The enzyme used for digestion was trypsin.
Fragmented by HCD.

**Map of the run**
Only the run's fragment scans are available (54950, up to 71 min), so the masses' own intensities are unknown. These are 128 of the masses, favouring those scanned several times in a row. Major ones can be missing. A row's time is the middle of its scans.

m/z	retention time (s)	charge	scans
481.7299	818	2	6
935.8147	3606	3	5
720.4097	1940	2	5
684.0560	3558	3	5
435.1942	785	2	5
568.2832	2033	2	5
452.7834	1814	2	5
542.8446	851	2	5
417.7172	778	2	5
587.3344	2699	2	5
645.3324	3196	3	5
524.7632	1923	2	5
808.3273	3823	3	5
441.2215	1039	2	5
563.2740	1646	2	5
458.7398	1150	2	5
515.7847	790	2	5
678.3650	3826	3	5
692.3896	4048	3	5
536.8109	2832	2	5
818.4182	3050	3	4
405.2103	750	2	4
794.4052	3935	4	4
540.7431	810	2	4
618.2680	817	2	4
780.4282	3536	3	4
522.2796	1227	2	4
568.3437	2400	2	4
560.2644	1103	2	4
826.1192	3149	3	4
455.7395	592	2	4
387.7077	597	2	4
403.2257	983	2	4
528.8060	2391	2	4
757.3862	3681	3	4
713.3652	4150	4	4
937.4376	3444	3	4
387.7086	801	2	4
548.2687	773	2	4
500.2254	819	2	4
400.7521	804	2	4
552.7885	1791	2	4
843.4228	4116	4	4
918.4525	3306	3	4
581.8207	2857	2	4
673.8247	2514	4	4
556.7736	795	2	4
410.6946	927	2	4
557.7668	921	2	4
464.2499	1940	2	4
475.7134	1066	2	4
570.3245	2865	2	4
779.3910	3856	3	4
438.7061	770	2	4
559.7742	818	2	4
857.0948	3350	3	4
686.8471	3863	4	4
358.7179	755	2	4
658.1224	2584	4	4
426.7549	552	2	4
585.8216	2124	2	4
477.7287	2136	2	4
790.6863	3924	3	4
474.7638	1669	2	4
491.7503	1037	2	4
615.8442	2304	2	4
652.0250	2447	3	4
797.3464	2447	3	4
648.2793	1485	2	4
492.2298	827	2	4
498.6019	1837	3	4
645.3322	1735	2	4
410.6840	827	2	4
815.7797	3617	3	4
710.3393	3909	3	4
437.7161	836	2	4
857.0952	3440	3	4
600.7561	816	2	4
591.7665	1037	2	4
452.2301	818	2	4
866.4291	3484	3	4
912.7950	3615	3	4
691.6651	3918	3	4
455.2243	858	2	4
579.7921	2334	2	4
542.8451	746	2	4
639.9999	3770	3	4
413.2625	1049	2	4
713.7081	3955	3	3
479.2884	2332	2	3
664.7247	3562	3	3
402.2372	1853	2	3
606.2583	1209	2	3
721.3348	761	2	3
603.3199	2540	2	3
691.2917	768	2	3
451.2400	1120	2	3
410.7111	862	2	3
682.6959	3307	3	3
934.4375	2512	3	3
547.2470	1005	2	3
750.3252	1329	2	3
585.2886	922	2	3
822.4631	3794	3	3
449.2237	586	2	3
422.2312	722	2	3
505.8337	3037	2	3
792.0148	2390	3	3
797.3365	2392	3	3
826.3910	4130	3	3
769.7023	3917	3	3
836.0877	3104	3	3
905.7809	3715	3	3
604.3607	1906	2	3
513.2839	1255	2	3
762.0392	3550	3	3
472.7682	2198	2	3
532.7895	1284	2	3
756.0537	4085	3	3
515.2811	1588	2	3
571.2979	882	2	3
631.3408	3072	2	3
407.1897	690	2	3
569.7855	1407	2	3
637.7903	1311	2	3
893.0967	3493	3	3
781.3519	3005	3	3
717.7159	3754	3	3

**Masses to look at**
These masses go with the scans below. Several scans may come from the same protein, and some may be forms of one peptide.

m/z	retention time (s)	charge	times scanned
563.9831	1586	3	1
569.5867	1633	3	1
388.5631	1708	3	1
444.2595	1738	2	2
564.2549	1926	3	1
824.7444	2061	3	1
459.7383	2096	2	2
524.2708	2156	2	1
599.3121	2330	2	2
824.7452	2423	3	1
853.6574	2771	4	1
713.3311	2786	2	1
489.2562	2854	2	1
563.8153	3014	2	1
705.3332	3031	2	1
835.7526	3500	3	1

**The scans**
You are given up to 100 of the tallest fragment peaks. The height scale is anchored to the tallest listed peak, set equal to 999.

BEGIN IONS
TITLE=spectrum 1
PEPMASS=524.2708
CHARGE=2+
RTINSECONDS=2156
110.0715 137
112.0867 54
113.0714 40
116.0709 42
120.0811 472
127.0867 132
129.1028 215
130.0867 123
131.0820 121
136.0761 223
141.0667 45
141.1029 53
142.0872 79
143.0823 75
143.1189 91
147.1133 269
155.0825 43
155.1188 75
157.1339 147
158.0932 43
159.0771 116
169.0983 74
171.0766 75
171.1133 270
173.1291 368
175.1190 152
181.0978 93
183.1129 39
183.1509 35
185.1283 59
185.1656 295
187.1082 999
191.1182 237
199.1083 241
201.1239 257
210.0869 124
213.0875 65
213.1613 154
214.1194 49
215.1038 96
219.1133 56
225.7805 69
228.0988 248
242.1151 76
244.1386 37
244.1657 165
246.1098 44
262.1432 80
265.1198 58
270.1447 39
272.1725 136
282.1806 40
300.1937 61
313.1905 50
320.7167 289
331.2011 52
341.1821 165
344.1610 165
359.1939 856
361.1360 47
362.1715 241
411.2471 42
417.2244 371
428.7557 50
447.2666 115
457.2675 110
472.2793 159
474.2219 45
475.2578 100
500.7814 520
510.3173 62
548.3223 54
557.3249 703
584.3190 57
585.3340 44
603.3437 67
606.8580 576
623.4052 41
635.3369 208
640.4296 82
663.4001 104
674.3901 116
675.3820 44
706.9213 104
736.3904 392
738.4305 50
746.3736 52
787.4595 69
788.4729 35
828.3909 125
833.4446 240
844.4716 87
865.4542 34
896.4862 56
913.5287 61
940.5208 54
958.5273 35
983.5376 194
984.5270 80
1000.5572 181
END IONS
Plausible peptides:
1. DVPTYLPDK: 99%
Annotated peaks: 129.1028 [y_1-H2O]; 130.0867 [y_1-NH3]; 136.0761 [Y immonium]; 147.1133 [y_1]; 187.1082 [a_2]; 215.1038 [b_2]; 262.1432 [y_2]; 341.1821 [y_3-H2O]; 344.1610 [int PTY-H2O]; 359.1939 [y_3]; 362.1715 [int PTY]; 417.2244 [y_7^2+]; 472.2793 [y_4]; 475.2578 [int PTYL]; 635.3369 [y_5]; 736.3904 [y_6]; 833.4446 [y_7]

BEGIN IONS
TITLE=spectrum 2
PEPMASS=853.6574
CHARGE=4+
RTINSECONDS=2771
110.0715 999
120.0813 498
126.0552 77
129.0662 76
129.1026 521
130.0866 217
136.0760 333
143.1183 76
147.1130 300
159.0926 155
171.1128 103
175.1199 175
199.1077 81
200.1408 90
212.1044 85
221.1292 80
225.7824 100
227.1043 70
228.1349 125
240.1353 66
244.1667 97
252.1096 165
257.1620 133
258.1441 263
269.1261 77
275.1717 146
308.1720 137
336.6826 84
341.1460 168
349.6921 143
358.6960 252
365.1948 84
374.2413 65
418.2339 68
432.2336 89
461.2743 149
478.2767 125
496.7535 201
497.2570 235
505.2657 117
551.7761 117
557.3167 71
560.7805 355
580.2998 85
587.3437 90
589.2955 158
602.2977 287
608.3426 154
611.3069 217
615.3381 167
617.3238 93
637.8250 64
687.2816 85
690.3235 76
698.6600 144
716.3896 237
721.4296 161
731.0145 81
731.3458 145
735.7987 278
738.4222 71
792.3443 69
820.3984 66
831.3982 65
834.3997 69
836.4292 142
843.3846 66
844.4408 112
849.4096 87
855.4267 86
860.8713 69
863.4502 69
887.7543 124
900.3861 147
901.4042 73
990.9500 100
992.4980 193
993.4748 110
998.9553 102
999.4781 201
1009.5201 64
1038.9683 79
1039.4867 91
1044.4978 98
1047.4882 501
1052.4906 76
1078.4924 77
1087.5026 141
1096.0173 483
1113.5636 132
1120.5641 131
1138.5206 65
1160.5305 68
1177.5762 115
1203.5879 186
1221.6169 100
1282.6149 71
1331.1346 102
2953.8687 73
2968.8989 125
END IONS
Plausible peptides:
1. HNLLHTFEQTPPPENYNHENYDIFSVQK: 99%
Annotated peaks: 110.0715 [H immonium]; 120.0813 [F immonium]; 129.1026 [y_1-H2O]; 130.0866 [y_1-NH3]; 136.0760 [Y immonium]; 147.1130 [y_1]; 171.1128 [int TP-CO]; 199.1077 [int TP]; 200.1408 [int NL-CO]; 227.1043 [int PE]; 228.1349 [int NL]; 252.1096 [b_2]; 257.1620 [y_2-H2O]; 258.1441 [y_2-NH3]; 275.1717 [y_2]; 308.1720 [b_5^2+]; 341.1460 [int PEN]; 349.6921 [b_6-H2O^2+]; 358.6960 [b_6^2+]; 365.1948 [b_3]; 374.2413 [y_3]; 432.2336 [b_7^2+]; 461.2743 [y_4]; 478.2767 [b_4]; 496.7535 [b_8^2+]; 497.2570 [b_8^2+ isotope]; 551.7761 [b_9-H2O^2+]; 560.7805 [b_9^2+]; 587.3437 [a_5]; 602.2977 [b_10-H2O^2+]; 608.3426 [y_5]; 611.3069 [b_10^2+]; 615.3381 [b_5]; 690.3235 [y_11^2+]; 698.6600 [y_17^3+]; 716.3896 [b_6]; 721.4296 [y_6]; 731.0145 [y_18^3+]; 731.3458 [y_18^3+ isotope]; 849.4096 [parent-NH3^4+]; 863.4502 [b_7]; 992.4980 [b_8]; 998.9553 [y_16^2+]; 1038.9683 [y_17-NH3^2+]; 1047.4882 [y_17^2+]; 1087.5026 [y_18-NH3^2+]; 1096.0173 [y_18^2+]; 1113.5636 [y_9]; 1120.5641 [b_9]; 1203.5879 [b_10-H2O]; 1221.6169 [b_10]

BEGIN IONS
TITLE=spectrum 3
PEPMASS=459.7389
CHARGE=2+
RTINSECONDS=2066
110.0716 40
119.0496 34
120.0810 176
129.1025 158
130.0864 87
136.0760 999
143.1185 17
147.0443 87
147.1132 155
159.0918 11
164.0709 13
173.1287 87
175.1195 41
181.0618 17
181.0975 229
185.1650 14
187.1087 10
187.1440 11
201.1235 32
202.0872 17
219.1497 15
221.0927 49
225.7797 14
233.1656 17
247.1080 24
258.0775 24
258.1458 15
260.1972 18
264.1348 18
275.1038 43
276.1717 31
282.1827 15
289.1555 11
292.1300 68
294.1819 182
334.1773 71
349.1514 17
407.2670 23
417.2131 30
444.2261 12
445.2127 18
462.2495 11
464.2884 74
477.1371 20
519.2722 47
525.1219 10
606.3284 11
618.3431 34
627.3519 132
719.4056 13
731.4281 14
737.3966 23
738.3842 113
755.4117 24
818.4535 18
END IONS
Plausible peptides:
1. YQYGLFK: 99%
Annotated peaks: 120.0810 [F immonium]; 129.1025 [y_1-H2O]; 130.0864 [y_1-NH3]; 136.0760 [Y immonium]; 147.1132 [y_1]; 221.0927 [int YG]; 264.1348 [a_2]; 275.1038 [b_2-NH3]; 276.1717 [y_2-H2O]; 292.1300 [b_2]; 294.1819 [y_2]; 334.1773 [int YGL]; 349.1514 [int QYG]; 407.2670 [y_3]; 464.2884 [y_4]; 627.3519 [y_5]; 738.3842 [y_6-NH3]; 755.4117 [y_6]

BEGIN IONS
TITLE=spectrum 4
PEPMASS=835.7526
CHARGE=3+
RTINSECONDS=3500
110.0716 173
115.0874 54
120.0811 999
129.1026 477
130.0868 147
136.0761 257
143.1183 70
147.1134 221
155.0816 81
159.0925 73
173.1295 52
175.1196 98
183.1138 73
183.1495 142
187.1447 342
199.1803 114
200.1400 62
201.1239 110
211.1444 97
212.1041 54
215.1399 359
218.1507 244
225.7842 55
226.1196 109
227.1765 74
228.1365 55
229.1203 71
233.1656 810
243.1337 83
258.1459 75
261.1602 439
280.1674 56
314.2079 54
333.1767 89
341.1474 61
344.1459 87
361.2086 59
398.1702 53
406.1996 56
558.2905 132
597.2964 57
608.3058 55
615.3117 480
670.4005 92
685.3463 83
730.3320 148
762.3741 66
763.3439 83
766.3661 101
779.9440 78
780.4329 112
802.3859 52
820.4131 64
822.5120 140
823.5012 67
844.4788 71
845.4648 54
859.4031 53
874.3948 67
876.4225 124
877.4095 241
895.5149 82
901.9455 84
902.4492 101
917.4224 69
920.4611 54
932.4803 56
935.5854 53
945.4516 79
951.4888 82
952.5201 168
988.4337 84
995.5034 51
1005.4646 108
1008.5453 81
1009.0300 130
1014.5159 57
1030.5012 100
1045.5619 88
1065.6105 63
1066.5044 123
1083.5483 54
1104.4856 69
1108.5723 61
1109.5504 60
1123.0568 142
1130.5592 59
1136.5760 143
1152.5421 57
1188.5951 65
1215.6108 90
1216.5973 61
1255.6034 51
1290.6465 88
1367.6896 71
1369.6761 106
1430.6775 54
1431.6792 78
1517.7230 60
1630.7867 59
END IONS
Plausible peptides:
1. FLLDDVYRNPGPLQFDGPGADAK: 99%
Annotated peaks: 120.0811 [F immonium]; 129.1026 [y_1-H2O]; 130.0868 [y_1-NH3]; 136.0761 [Y immonium]; 147.1134 [y_1]; 155.0816 [int PG]; 183.1495 [int PL-CO]; 199.1803 [int LL-CO]; 200.1400 [y_2-H2O]; 201.1239 [y_2-NH3]; 211.1444 [int PL]; 212.1041 [int NP]; 218.1507 [y_2]; 226.1196 [int PGA]; 227.1765 [int LL]; 229.1203 [int LD]; 233.1656 [a_2]; 261.1602 [b_2]; 333.1767 [y_3]; 341.1474 [int PGAD]; 344.1459 [int LDD]; 558.2905 [y_6]; 597.2964 [y_7-H2O]; 608.3058 [y_12^2+]; 615.3117 [y_7]; 685.3463 [y_14^2+]; 730.3320 [y_8]; 820.4131 [y_16^2+]; 859.4031 [y_9-H2O]; 877.4095 [y_9]; 901.9455 [y_17^2+]; 902.4492 [y_17^2+ isotope]; 951.4888 [y_18^2+]; 988.4337 [y_10-NH3]; 1005.4646 [y_10]; 1066.5044 [y_20^2+]; 1123.0568 [y_21^2+]; 1136.5760 [b_9]; 1215.6108 [y_12]; 1216.5973 [b_10-NH3]; 1255.6034 [y_13-NH3]; 1290.6465 [b_11]; 1369.6761 [y_14]

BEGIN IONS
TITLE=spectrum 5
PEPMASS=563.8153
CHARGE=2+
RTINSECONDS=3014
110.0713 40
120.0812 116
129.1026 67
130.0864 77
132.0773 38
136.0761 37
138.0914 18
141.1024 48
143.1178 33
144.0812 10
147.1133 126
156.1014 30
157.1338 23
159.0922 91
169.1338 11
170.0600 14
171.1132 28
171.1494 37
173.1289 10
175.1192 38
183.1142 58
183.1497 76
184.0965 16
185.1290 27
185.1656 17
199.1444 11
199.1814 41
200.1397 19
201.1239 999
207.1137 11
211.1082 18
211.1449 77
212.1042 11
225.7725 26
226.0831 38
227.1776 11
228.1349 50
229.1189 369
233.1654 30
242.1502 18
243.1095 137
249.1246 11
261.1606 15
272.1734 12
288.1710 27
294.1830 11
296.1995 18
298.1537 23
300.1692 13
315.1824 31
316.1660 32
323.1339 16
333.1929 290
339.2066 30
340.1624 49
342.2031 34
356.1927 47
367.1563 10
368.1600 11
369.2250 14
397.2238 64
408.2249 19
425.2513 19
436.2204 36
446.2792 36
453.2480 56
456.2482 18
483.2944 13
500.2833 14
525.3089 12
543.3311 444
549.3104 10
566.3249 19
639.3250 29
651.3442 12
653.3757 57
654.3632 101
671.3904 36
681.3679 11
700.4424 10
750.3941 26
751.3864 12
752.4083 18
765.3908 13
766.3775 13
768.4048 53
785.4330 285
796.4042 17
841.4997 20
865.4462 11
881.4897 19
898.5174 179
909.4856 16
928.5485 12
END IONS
Plausible peptides:
1. DLINQPIWK: 99%
Annotated peaks: 129.1026 [y_1-H2O]; 130.0864 [y_1-NH3]; 147.1133 [y_1]; 159.0922 [W immonium]; 183.1497 [int PI-CO]; 199.1814 [int LI-CO]; 200.1397 [int IN-CO]; 201.1239 [a_2]; 211.1082 [b_2-H2O]; 211.1449 [int PI]; 227.1776 [int LI]; 228.1349 [int IN]; 229.1189 [b_2]; 243.1095 [int NQ]; 300.1692 [int IW]; 315.1824 [y_2-H2O]; 316.1660 [y_2-NH3]; 333.1929 [y_2]; 339.2066 [int QPI]; 340.1624 [int NQP]; 342.2031 [b_3]; 356.1927 [int INQ]; 397.2238 [int PIW]; 446.2792 [y_3]; 453.2480 [int INQP]; 456.2482 [b_4]; 543.3311 [y_4]; 654.3632 [y_5-NH3]; 671.3904 [y_5]; 768.4048 [y_6-NH3]; 785.4330 [y_6]; 881.4897 [y_7-NH3]; 898.5174 [y_7]

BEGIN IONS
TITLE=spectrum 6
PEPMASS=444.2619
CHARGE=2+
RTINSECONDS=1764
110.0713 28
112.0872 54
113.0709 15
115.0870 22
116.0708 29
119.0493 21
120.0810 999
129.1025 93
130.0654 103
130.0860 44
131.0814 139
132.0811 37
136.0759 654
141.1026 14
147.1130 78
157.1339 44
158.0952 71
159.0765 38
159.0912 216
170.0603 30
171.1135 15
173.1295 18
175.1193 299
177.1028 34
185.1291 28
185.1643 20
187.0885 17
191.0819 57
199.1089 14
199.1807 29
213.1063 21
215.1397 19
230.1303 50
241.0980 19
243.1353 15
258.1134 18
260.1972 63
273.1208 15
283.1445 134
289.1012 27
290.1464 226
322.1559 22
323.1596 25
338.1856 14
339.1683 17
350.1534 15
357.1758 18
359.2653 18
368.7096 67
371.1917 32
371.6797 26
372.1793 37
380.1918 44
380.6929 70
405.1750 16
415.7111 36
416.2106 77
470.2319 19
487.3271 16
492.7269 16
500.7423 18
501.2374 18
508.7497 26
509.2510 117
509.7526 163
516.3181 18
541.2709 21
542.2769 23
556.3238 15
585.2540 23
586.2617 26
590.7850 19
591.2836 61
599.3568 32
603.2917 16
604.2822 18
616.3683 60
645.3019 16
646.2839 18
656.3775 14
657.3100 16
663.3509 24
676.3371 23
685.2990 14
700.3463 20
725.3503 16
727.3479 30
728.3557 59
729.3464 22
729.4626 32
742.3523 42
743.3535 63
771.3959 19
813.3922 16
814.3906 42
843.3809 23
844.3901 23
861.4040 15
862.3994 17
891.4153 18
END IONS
Plausible peptides:
1. SAIEQVLK: 90%
Annotated peaks: 129.1025 [y_1-H2O]; 130.0860 [y_1-NH3]; 131.0814 [a_2]; 147.1130 [y_1]; 159.0765 [b_2]; 260.1972 [y_2]; 359.2653 [y_3]; 487.3271 [y_4]; 616.3683 [y_5]

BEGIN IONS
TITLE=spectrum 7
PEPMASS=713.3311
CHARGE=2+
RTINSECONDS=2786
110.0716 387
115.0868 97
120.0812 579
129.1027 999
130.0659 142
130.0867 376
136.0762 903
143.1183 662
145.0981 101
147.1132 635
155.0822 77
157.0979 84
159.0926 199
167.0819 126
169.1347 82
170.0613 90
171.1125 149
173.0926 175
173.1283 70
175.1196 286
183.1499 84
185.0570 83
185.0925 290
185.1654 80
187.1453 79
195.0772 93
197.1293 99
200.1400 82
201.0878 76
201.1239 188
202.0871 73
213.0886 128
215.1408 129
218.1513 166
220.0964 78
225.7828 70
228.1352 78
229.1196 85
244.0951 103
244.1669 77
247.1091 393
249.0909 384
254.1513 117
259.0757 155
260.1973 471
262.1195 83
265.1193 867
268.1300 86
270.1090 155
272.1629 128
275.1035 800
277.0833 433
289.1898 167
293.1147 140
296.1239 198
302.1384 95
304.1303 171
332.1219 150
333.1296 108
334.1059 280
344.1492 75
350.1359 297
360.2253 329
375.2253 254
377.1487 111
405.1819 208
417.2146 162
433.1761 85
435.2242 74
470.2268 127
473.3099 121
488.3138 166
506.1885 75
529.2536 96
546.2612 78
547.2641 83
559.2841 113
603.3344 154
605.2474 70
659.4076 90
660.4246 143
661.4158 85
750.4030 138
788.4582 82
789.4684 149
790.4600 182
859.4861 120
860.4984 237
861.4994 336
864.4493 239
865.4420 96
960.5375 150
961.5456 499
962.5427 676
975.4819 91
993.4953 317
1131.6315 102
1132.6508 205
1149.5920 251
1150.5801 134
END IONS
Plausible peptides:
1. M[Oxidation]EGVENFDIDLK: 99%
Annotated peaks: 120.0812 [F immonium]; 129.1027 [y_1-H2O]; 130.0867 [y_1-NH3]; 147.1132 [y_1]; 213.0886 [b_2-CH4SO]; 249.0909 [a_2]; 259.0757 [b_2-H2O]; 260.1973 [y_2]; 270.1090 [b_3-CH4SO]; 277.0833 [b_2]; 334.1059 [b_3]; 375.2253 [y_3]; 377.1487 [int NFD]; 405.1819 [a_4]; 433.1761 [b_4]; 488.3138 [y_4]; 506.1885 [int ENFD]; 603.3344 [y_5]; 750.4030 [y_6]; 864.4493 [y_7]; 975.4819 [y_8-H2O]; 993.4953 [y_8]; 1149.5920 [y_10]
Probably co-isolated: EYGITAESVIAAAK [z=2] - 218.1513 [y_2]; 289.1898 [y_3]; 293.1147 [b_2]; 350.1359 [b_3]; 360.2253 [y_4]; 473.3099 [y_5]; 659.4076 [y_7]; 788.4582 [y_8]; 859.4861 [y_9]; 960.5375 [y_10]

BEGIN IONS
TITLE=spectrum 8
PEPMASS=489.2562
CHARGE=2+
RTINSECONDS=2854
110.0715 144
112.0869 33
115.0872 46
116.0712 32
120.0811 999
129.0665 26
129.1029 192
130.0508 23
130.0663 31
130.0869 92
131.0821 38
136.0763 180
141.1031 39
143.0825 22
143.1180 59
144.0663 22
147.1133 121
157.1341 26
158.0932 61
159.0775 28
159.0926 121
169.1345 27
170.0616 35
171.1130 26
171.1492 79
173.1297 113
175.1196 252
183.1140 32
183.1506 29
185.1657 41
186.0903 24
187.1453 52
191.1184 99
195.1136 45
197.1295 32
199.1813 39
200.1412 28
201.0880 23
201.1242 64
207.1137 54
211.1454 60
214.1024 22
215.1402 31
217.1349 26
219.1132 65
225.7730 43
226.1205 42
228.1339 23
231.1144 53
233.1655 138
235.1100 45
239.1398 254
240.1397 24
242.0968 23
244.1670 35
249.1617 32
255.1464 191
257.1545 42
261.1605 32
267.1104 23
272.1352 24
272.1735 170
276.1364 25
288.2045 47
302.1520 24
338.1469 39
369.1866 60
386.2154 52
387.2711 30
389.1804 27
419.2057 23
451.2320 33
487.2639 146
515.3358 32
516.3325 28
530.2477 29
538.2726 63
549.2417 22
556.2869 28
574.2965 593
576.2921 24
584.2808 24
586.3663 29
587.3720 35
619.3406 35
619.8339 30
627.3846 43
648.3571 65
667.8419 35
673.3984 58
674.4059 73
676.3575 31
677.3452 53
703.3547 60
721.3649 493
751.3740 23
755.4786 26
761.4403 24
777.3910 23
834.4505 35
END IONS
Plausible peptides:
1. [Acetyl]-TLFSTNPR: 99%
Annotated peaks: 112.0869 [R-NH3 immonium]; 116.0712 [a_1]; 120.0811 [F immonium]; 144.0663 [b_1]; 158.0932 [y_1-NH3]; 175.1196 [y_1]; 207.1137 [int FS-CO]; 233.1655 [int LF-CO]; 235.1100 [int FS]; 239.1398 [b_2-H2O]; 255.1464 [y_2-NH3]; 261.1605 [int LF]; 272.1735 [y_2]; 369.1866 [y_3-NH3]; 386.2154 [y_3]; 487.2639 [y_4]; 556.2869 [y_5-H2O]; 574.2965 [y_5]; 703.3547 [y_6-H2O]; 721.3649 [y_6]; 834.4505 [y_7]
Probably co-isolated: QFAAEEISAQVLR [z=3] - 276.1364 [b_2]; 288.2045 [y_2]; 387.2711 [y_3]; 515.3358 [y_4]; 586.3663 [y_5]; 673.3984 [y_6]

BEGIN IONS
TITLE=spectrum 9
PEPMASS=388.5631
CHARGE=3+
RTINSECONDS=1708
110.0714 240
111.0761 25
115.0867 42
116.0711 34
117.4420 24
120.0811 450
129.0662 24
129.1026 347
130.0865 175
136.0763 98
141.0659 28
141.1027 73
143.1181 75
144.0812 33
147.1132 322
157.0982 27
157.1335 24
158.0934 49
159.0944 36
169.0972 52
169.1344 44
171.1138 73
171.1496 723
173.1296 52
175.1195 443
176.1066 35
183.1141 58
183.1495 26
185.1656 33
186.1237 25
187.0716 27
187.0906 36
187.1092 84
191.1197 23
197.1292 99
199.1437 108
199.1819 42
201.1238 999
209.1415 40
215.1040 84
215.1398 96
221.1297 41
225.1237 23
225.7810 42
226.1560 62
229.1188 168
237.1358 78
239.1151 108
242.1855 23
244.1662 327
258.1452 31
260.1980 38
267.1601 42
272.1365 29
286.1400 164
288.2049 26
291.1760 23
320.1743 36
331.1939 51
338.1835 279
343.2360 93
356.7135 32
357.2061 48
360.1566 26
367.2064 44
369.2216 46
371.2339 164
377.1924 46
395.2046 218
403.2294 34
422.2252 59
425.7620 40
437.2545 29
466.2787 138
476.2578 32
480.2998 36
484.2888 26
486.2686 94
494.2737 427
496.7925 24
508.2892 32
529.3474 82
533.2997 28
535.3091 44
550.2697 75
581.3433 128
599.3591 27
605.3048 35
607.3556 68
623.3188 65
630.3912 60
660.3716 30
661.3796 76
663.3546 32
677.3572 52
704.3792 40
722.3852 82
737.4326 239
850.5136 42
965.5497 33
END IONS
Plausible peptides:
1. VVDLGVTHVPK: 99%
Annotated peaks: 110.0714 [H immonium]; 111.0761 [H immonium isotope]; 129.1026 [y_1-H2O]; 130.0865 [y_1-NH3]; 147.1132 [y_1]; 171.1496 [a_2]; 199.1437 [b_2]; 226.1560 [y_2-H2O]; 244.1662 [y_2]; 258.1452 [int GVT]; 286.1400 [int DLG]; 291.1760 [y_5^2+]; 320.1743 [int VTH-H2O]; 338.1835 [int VTH]; 343.2360 [y_3]; 369.2216 [y_7^2+]; 395.2046 [int GVTH]; 425.7620 [y_8^2+]; 437.2545 [int VTHV]; 480.2998 [y_4]; 581.3433 [y_5]; 737.4326 [y_7]; 850.5136 [y_8]; 965.5497 [y_9]

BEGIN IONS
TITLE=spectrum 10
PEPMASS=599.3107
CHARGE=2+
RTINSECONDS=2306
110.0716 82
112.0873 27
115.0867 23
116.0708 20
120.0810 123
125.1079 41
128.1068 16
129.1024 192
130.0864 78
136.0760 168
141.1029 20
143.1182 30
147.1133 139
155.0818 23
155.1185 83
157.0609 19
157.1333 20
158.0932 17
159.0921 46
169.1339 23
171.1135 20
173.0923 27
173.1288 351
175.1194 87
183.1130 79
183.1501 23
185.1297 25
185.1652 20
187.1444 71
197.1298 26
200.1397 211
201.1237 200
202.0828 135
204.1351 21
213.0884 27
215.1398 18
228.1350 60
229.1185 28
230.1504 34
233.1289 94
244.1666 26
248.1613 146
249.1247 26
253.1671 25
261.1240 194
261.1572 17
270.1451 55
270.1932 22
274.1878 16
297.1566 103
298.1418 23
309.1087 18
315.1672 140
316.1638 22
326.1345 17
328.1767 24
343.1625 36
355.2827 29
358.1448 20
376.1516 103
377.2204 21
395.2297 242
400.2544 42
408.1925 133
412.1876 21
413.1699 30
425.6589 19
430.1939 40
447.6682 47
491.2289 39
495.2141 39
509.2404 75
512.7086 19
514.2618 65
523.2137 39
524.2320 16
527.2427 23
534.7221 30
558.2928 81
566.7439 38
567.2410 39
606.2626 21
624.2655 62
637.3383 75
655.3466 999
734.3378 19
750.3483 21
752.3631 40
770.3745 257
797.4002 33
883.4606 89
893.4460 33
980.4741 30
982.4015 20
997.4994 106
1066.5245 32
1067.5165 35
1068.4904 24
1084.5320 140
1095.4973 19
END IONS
Plausible peptides:
1. LSNIDPYFTK: 99%
Annotated peaks: 120.0810 [F immonium]; 129.1024 [y_1-H2O]; 130.0864 [y_1-NH3]; 136.0760 [Y immonium]; 147.1133 [y_1]; 173.1288 [a_2]; 183.1130 [b_2-H2O]; 200.1397 [int NI-CO]; 201.1237 [b_2]; 202.0828 [int SN]; 213.0884 [int DP]; 228.1350 [int NI]; 229.1185 [int ID]; 230.1504 [y_2-H2O]; 233.1289 [int PY-CO]; 248.1613 [y_2]; 249.1247 [int FT]; 261.1240 [int PY]; 297.1566 [b_3-H2O]; 298.1418 [b_3-NH3]; 315.1672 [b_3]; 328.1767 [y_5^2+]; 343.1625 [int NID]; 376.1516 [int DPY]; 377.2204 [y_3-H2O]; 395.2297 [y_3]; 408.1925 [int PYF]; 412.1876 [int YFT]; 430.1939 [int SNID]; 509.2404 [int PYFT]; 558.2928 [y_4]; 637.3383 [y_5-H2O]; 655.3466 [y_5]; 752.3631 [y_6-H2O]; 770.3745 [y_6]; 883.4606 [y_7]; 980.4741 [y_8-NH3]; 997.4994 [y_8]; 1066.5245 [y_9-H2O]; 1067.5165 [y_9-NH3]; 1084.5320 [y_9]

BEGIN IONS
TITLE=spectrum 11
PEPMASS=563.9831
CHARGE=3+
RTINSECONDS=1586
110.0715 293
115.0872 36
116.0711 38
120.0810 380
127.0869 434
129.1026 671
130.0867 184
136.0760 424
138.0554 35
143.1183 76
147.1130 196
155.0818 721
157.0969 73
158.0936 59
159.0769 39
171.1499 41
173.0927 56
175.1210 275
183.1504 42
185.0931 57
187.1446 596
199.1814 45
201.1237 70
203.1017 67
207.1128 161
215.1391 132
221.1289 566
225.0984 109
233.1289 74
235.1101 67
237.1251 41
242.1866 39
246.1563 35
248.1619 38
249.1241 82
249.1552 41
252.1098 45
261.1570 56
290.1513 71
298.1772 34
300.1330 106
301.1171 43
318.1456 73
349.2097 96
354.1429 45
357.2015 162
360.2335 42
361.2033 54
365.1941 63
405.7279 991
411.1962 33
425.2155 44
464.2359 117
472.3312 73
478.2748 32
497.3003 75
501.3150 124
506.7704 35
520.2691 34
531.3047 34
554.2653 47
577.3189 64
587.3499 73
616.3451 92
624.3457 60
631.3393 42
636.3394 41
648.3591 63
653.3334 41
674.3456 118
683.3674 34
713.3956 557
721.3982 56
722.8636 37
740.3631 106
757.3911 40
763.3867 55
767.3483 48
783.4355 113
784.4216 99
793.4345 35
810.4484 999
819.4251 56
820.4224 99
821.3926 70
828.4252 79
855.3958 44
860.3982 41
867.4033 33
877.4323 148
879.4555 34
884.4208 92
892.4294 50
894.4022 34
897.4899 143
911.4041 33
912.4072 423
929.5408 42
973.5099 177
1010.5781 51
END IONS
Plausible peptides:
1. TTLLNHILTADHGKR: 90%
Annotated peaks: 110.0715 [H immonium]; 158.0936 [y_1-NH3]; 175.1210 [y_1]; 185.0931 [b_2-H2O]; 203.1017 [b_2]; 249.1552 [y_4^2+]; 298.1772 [b_3-H2O]; 360.2335 [y_3]; 497.3003 [y_4]; 531.3047 [b_10-NH3^2+]; 631.3393 [y_11^2+]; 683.3674 [y_6]; 784.4216 [y_7]; 897.4899 [y_8]; 1010.5781 [y_9]
Probably co-isolated: TFNDALDTTK [z=2] - 147.1130 [y_1]; 248.1619 [y_2]; 249.1241 [b_2]; 349.2097 [y_3]; 464.2359 [y_4]; 648.3591 [y_6]; 763.3867 [y_7]; 877.4323 [y_8]

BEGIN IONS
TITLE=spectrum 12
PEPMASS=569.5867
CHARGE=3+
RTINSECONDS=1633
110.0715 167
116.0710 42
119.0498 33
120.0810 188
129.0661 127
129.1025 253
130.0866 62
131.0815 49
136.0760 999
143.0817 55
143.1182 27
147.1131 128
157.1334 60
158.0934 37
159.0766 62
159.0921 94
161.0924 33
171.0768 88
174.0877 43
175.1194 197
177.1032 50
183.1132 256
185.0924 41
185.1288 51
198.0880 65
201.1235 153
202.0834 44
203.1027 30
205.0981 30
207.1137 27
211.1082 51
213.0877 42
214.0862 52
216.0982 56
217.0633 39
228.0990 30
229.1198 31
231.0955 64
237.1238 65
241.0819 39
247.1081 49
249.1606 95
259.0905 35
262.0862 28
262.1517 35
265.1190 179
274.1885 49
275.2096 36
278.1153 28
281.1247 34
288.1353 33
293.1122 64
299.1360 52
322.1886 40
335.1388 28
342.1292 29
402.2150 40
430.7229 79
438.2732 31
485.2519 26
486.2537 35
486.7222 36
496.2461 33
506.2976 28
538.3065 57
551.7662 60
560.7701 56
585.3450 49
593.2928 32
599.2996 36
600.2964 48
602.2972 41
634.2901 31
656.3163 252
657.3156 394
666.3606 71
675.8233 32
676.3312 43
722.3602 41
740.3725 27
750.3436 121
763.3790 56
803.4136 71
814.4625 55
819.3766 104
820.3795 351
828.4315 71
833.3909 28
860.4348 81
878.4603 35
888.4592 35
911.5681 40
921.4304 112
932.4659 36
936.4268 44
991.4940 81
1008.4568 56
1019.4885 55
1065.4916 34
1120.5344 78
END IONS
Plausible peptides:
1. YEFM[Oxidation]TSEHQYISR: 99%
Annotated peaks: 110.0715 [H immonium]; 120.0810 [F immonium]; 136.0760 [Y immonium]; 158.0934 [y_1-NH3]; 175.1194 [y_1]; 262.1517 [y_2]; 265.1190 [a_2]; 293.1122 [b_2]; 402.2150 [y_6^2+]; 538.3065 [y_4]; 551.7662 [y_9-H2O^2+]; 560.7701 [y_9^2+]; 634.2901 [y_10^2+]; 666.3606 [y_5]; 803.4136 [y_6]; 932.4659 [y_7]; 1019.4885 [y_8]; 1120.5344 [y_9]

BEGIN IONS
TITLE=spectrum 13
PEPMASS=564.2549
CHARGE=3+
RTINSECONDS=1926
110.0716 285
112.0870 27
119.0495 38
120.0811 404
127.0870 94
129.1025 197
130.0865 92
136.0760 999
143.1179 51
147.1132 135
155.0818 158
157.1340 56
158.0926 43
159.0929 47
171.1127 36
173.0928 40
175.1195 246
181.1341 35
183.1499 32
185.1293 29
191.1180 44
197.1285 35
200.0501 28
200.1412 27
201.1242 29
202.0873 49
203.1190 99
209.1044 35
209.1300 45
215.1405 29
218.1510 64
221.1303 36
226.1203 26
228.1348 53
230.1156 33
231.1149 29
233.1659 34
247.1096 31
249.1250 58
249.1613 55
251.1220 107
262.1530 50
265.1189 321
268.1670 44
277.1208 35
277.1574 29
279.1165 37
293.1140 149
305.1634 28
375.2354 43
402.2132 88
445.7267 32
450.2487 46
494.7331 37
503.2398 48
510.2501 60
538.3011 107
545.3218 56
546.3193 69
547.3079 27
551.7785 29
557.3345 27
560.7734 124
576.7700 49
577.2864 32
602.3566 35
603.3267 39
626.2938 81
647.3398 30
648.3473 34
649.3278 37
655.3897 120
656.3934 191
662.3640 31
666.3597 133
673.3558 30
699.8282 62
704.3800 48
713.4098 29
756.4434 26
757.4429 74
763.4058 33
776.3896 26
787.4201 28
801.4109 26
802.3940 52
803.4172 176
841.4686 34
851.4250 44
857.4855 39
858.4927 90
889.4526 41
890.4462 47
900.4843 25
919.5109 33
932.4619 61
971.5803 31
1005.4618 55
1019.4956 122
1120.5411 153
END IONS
Relative to scan 12, this peptide measures about 16.00 Da lighter. Shared peaks include that scan's y_4, y_5, y_6, y_6^2+, y_7, y_8, y_9 and y_9^2+. Shifted by that mass, divided by the ion's charge: that scan's y_10^2+ to 626.2938.
Plausible peptides:
1. YEFMTSEHQYISR: 99%
Annotated peaks: 110.0716 [H immonium]; 112.0870 [R-NH3 immonium]; 120.0811 [F immonium]; 136.0760 [Y immonium]; 158.0926 [y_1-NH3]; 175.1195 [y_1]; 201.1242 [int IS]; 249.1250 [int EF-CO]; 249.1613 [int YI-CO]; 251.1220 [int FM-CO]; 262.1530 [y_2]; 265.1189 [a_2]; 277.1208 [int EF]; 277.1574 [int YI]; 279.1165 [int FM]; 293.1140 [b_2]; 375.2354 [y_3]; 402.2132 [y_6^2+]; 510.2501 [y_8^2+]; 538.3011 [y_4]; 560.7734 [y_9^2+]; 626.2938 [y_10^2+]; 648.3473 [y_5-H2O]; 649.3278 [y_5-NH3]; 666.3597 [y_5]; 699.8282 [y_11^2+]; 803.4172 [y_6]; 932.4619 [y_7]; 1019.4956 [y_8]; 1120.5411 [y_9]

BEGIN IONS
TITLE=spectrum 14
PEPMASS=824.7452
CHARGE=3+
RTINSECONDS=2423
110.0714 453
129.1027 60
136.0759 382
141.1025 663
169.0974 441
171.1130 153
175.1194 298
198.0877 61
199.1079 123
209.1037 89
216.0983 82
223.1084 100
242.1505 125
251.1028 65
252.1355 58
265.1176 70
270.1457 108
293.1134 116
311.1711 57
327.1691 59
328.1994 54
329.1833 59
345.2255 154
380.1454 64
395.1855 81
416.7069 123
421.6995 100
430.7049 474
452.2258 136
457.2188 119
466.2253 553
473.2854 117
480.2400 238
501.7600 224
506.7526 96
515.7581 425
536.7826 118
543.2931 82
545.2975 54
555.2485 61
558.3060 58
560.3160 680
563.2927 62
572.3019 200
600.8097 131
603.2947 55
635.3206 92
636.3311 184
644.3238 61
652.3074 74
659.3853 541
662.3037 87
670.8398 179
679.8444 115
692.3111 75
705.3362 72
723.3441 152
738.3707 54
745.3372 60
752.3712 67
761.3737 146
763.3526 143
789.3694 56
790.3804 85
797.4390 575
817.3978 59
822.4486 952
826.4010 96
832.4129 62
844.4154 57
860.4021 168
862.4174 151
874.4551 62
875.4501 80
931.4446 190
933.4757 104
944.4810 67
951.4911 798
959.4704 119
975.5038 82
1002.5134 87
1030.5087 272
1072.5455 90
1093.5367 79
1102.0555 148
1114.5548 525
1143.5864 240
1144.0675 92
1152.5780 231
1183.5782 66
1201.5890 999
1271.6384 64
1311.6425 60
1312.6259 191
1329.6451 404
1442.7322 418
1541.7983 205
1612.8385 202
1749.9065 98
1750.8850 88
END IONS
Plausible peptides:
1. APTGTGTHHAVLQSYEYVSQGLR: 99%
Annotated peaks: 110.0714 [H immonium]; 136.0759 [Y immonium]; 141.1025 [a_2]; 169.0974 [b_2]; 171.1130 [int AV]; 175.1194 [y_1]; 198.0877 [int QS-H2O]; 199.1079 [int PT]; 209.1037 [int HA]; 216.0983 [int QS]; 223.1084 [int SY-CO]; 242.1505 [a_3]; 251.1028 [int SY]; 252.1355 [b_3-H2O]; 265.1176 [int YE-CO]; 270.1457 [b_3]; 293.1134 [int YE]; 311.1711 [int LQS-H2O]; 327.1691 [b_4]; 328.1994 [y_3-NH3]; 329.1833 [int LQS]; 345.2255 [y_3]; 380.1454 [int SYE]; 421.6995 [b_9-H2O^2+]; 430.7049 [b_9^2+]; 457.2188 [b_10-H2O^2+]; 466.2253 [b_10^2+]; 473.2854 [y_4]; 506.7526 [b_11-H2O^2+]; 515.7581 [b_11^2+]; 543.2931 [y_5-NH3]; 555.2485 [int YEYV]; 560.3160 [y_5]; 563.2927 [b_12-H2O^2+]; 572.3019 [b_12^2+]; 636.3311 [b_13^2+]; 659.3853 [y_6]; 670.8398 [b_14-H2O^2+]; 679.8444 [b_14^2+]; 705.3362 [b_8-H2O]; 723.3441 [b_8]; 752.3712 [b_15-H2O^2+]; 761.3737 [b_15^2+]; 822.4486 [y_7]; 832.4129 [a_9]; 860.4021 [b_9]; 875.4501 [y_15^2+]; 931.4446 [b_10]; 933.4757 [y_8-H2O]; 951.4911 [y_8]; 1002.5134 [a_11]; 1030.5087 [b_11]; 1093.5367 [y_20-NH3^2+]; 1102.0555 [y_20^2+]; 1114.5548 [y_9]; 1143.5864 [b_12]; 1144.0675 [y_21-NH3^2+]; 1152.5780 [y_21^2+]; 1183.5782 [y_10-H2O]; 1201.5890 [y_10]; 1311.6425 [y_11-H2O]; 1312.6259 [y_11-NH3]; 1329.6451 [y_11]; 1442.7322 [y_12]; 1541.7983 [y_13]; 1612.8385 [y_14]; 1749.9065 [y_15]

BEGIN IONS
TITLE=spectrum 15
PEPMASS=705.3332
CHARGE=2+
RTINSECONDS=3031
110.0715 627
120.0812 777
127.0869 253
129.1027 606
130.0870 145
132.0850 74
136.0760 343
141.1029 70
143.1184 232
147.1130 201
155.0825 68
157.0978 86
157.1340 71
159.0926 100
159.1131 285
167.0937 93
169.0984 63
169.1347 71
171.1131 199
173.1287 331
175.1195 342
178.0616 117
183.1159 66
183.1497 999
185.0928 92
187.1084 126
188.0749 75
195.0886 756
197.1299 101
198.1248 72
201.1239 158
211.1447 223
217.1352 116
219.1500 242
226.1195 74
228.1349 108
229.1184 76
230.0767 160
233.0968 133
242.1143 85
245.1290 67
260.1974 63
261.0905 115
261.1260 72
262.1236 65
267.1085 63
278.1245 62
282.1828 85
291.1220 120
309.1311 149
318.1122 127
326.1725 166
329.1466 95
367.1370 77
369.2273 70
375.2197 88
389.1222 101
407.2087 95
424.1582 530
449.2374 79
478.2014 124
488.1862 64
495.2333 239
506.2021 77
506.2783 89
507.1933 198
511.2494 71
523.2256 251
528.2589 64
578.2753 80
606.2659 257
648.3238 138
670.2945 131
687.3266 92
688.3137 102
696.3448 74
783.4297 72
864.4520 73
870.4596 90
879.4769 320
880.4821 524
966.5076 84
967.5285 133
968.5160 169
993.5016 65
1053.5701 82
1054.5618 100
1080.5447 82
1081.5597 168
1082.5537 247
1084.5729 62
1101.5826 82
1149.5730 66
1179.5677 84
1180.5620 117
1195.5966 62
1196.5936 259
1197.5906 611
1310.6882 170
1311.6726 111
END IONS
Relative to scan 7, the neutral mass is about 16.00 Da lighter. Recurring here: that scan's y_1, y_2, y_3, y_7, y_8 and y_10. Moved by the same mass: that scan's b_2 to 261.0905, b_3 to 318.1122.
Plausible peptides:
1. MEGVENFDIDLK: 90%
Annotated peaks: 120.0812 [F immonium]; 129.1027 [y_1-H2O]; 130.0870 [y_1-NH3]; 147.1130 [y_1]; 233.0968 [a_2]; 260.1974 [y_2]; 261.0905 [b_2]; 318.1122 [b_3]; 375.2197 [y_3]; 864.4520 [y_7]; 993.5016 [y_8]; 1149.5730 [y_10]

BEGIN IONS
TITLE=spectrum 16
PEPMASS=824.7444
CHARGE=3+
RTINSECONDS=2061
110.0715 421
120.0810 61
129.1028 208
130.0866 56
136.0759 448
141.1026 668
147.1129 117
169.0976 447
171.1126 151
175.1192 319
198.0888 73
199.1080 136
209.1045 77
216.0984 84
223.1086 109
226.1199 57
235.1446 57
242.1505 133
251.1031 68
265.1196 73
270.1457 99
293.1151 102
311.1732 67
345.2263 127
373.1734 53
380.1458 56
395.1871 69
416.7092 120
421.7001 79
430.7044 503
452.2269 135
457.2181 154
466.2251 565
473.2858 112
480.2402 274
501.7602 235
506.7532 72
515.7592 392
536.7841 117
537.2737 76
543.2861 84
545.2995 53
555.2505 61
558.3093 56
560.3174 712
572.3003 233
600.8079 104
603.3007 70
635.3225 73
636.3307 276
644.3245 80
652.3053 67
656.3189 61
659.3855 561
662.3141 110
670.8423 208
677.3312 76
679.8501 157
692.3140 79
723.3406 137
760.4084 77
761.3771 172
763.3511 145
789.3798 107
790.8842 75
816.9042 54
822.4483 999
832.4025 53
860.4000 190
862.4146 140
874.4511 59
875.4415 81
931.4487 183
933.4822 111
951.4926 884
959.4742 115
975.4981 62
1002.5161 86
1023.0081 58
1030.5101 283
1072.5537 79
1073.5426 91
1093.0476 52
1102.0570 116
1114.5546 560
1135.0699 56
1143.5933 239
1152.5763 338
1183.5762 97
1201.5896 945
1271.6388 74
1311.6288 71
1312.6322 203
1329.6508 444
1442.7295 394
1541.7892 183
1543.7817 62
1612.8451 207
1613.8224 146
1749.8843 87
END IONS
Same precursor as scan 14, but 6 min earlier. Recurring here: scan 14's y_10, y_11, y_12, y_13, y_14, y_15, y_20^2+ and y_21^2+.
Plausible peptides:
1. APTGTGTHHAVLQSYEYVSQGLR: 99%
Annotated peaks: 110.0715 [H immonium]; 136.0759 [Y immonium]; 141.1026 [a_2]; 169.0976 [b_2]; 171.1126 [int AV]; 175.1192 [y_1]; 198.0888 [int QS-H2O]; 199.1080 [int PT]; 209.1045 [int HA]; 216.0984 [int QS]; 223.1086 [int SY-CO]; 242.1505 [a_3]; 251.1031 [int SY]; 265.1196 [int YE-CO]; 270.1457 [b_3]; 293.1151 [int YE]; 345.2263 [y_3]; 380.1458 [int SYE]; 421.7001 [b_9-H2O^2+]; 430.7044 [b_9^2+]; 457.2181 [b_10-H2O^2+]; 466.2251 [b_10^2+]; 473.2858 [y_4]; 506.7532 [b_11-H2O^2+]; 515.7592 [b_11^2+]; 543.2861 [y_5-NH3]; 555.2505 [int YEYV]; 560.3174 [y_5]; 572.3003 [b_12^2+]; 636.3307 [b_13^2+]; 656.3189 [y_11-H2O^2+]; 659.3855 [y_6]; 670.8423 [b_14-H2O^2+]; 679.8501 [b_14^2+]; 723.3406 [b_8]; 761.3771 [b_15^2+]; 816.9042 [b_16-H2O^2+]; 822.4483 [y_7]; 860.4000 [b_9]; 931.4487 [b_10]; 933.4822 [y_8-H2O]; 951.4926 [y_8]; 1002.5161 [a_11]; 1023.0081 [y_18^2+]; 1030.5101 [b_11]; 1073.5426 [y_19^2+]; 1093.0476 [y_20-H2O^2+]; 1102.0570 [y_20^2+]; 1114.5546 [y_9]; 1143.5933 [b_12]; 1152.5763 [y_21^2+]; 1183.5762 [y_10-H2O]; 1201.5896 [y_10]; 1271.6388 [b_13]; 1311.6288 [y_11-H2O]; 1312.6322 [y_11-NH3]; 1329.6508 [y_11]; 1442.7295 [y_12]; 1541.7892 [y_13]; 1612.8451 [y_14]; 1749.8843 [y_15]

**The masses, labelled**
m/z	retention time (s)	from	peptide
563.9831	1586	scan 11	TTLLNHILTADHGKR
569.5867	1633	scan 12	YEFM[Oxidation]TSEHQYISR
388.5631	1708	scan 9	VVDLGVTHVPK
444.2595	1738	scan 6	SAIEQVLK
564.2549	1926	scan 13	YEFMTSEHQYISR
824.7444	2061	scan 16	APTGTGTHHAVLQSYEYVSQGLR
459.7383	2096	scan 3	YQYGLFK
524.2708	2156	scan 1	DVPTYLPDK
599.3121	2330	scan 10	LSNIDPYFTK
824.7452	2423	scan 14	APTGTGTHHAVLQSYEYVSQGLR
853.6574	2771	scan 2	HNLLHTFEQTPPPENYNHENYDIFSVQK
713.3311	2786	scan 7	M[Oxidation]EGVENFDIDLK
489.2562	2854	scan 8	[Acetyl]-TLFSTNPR
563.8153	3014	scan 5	DLINQPIWK
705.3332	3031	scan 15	MEGVENFDIDLK
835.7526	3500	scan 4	FLLDDVYRNPGPLQFDGPGADAK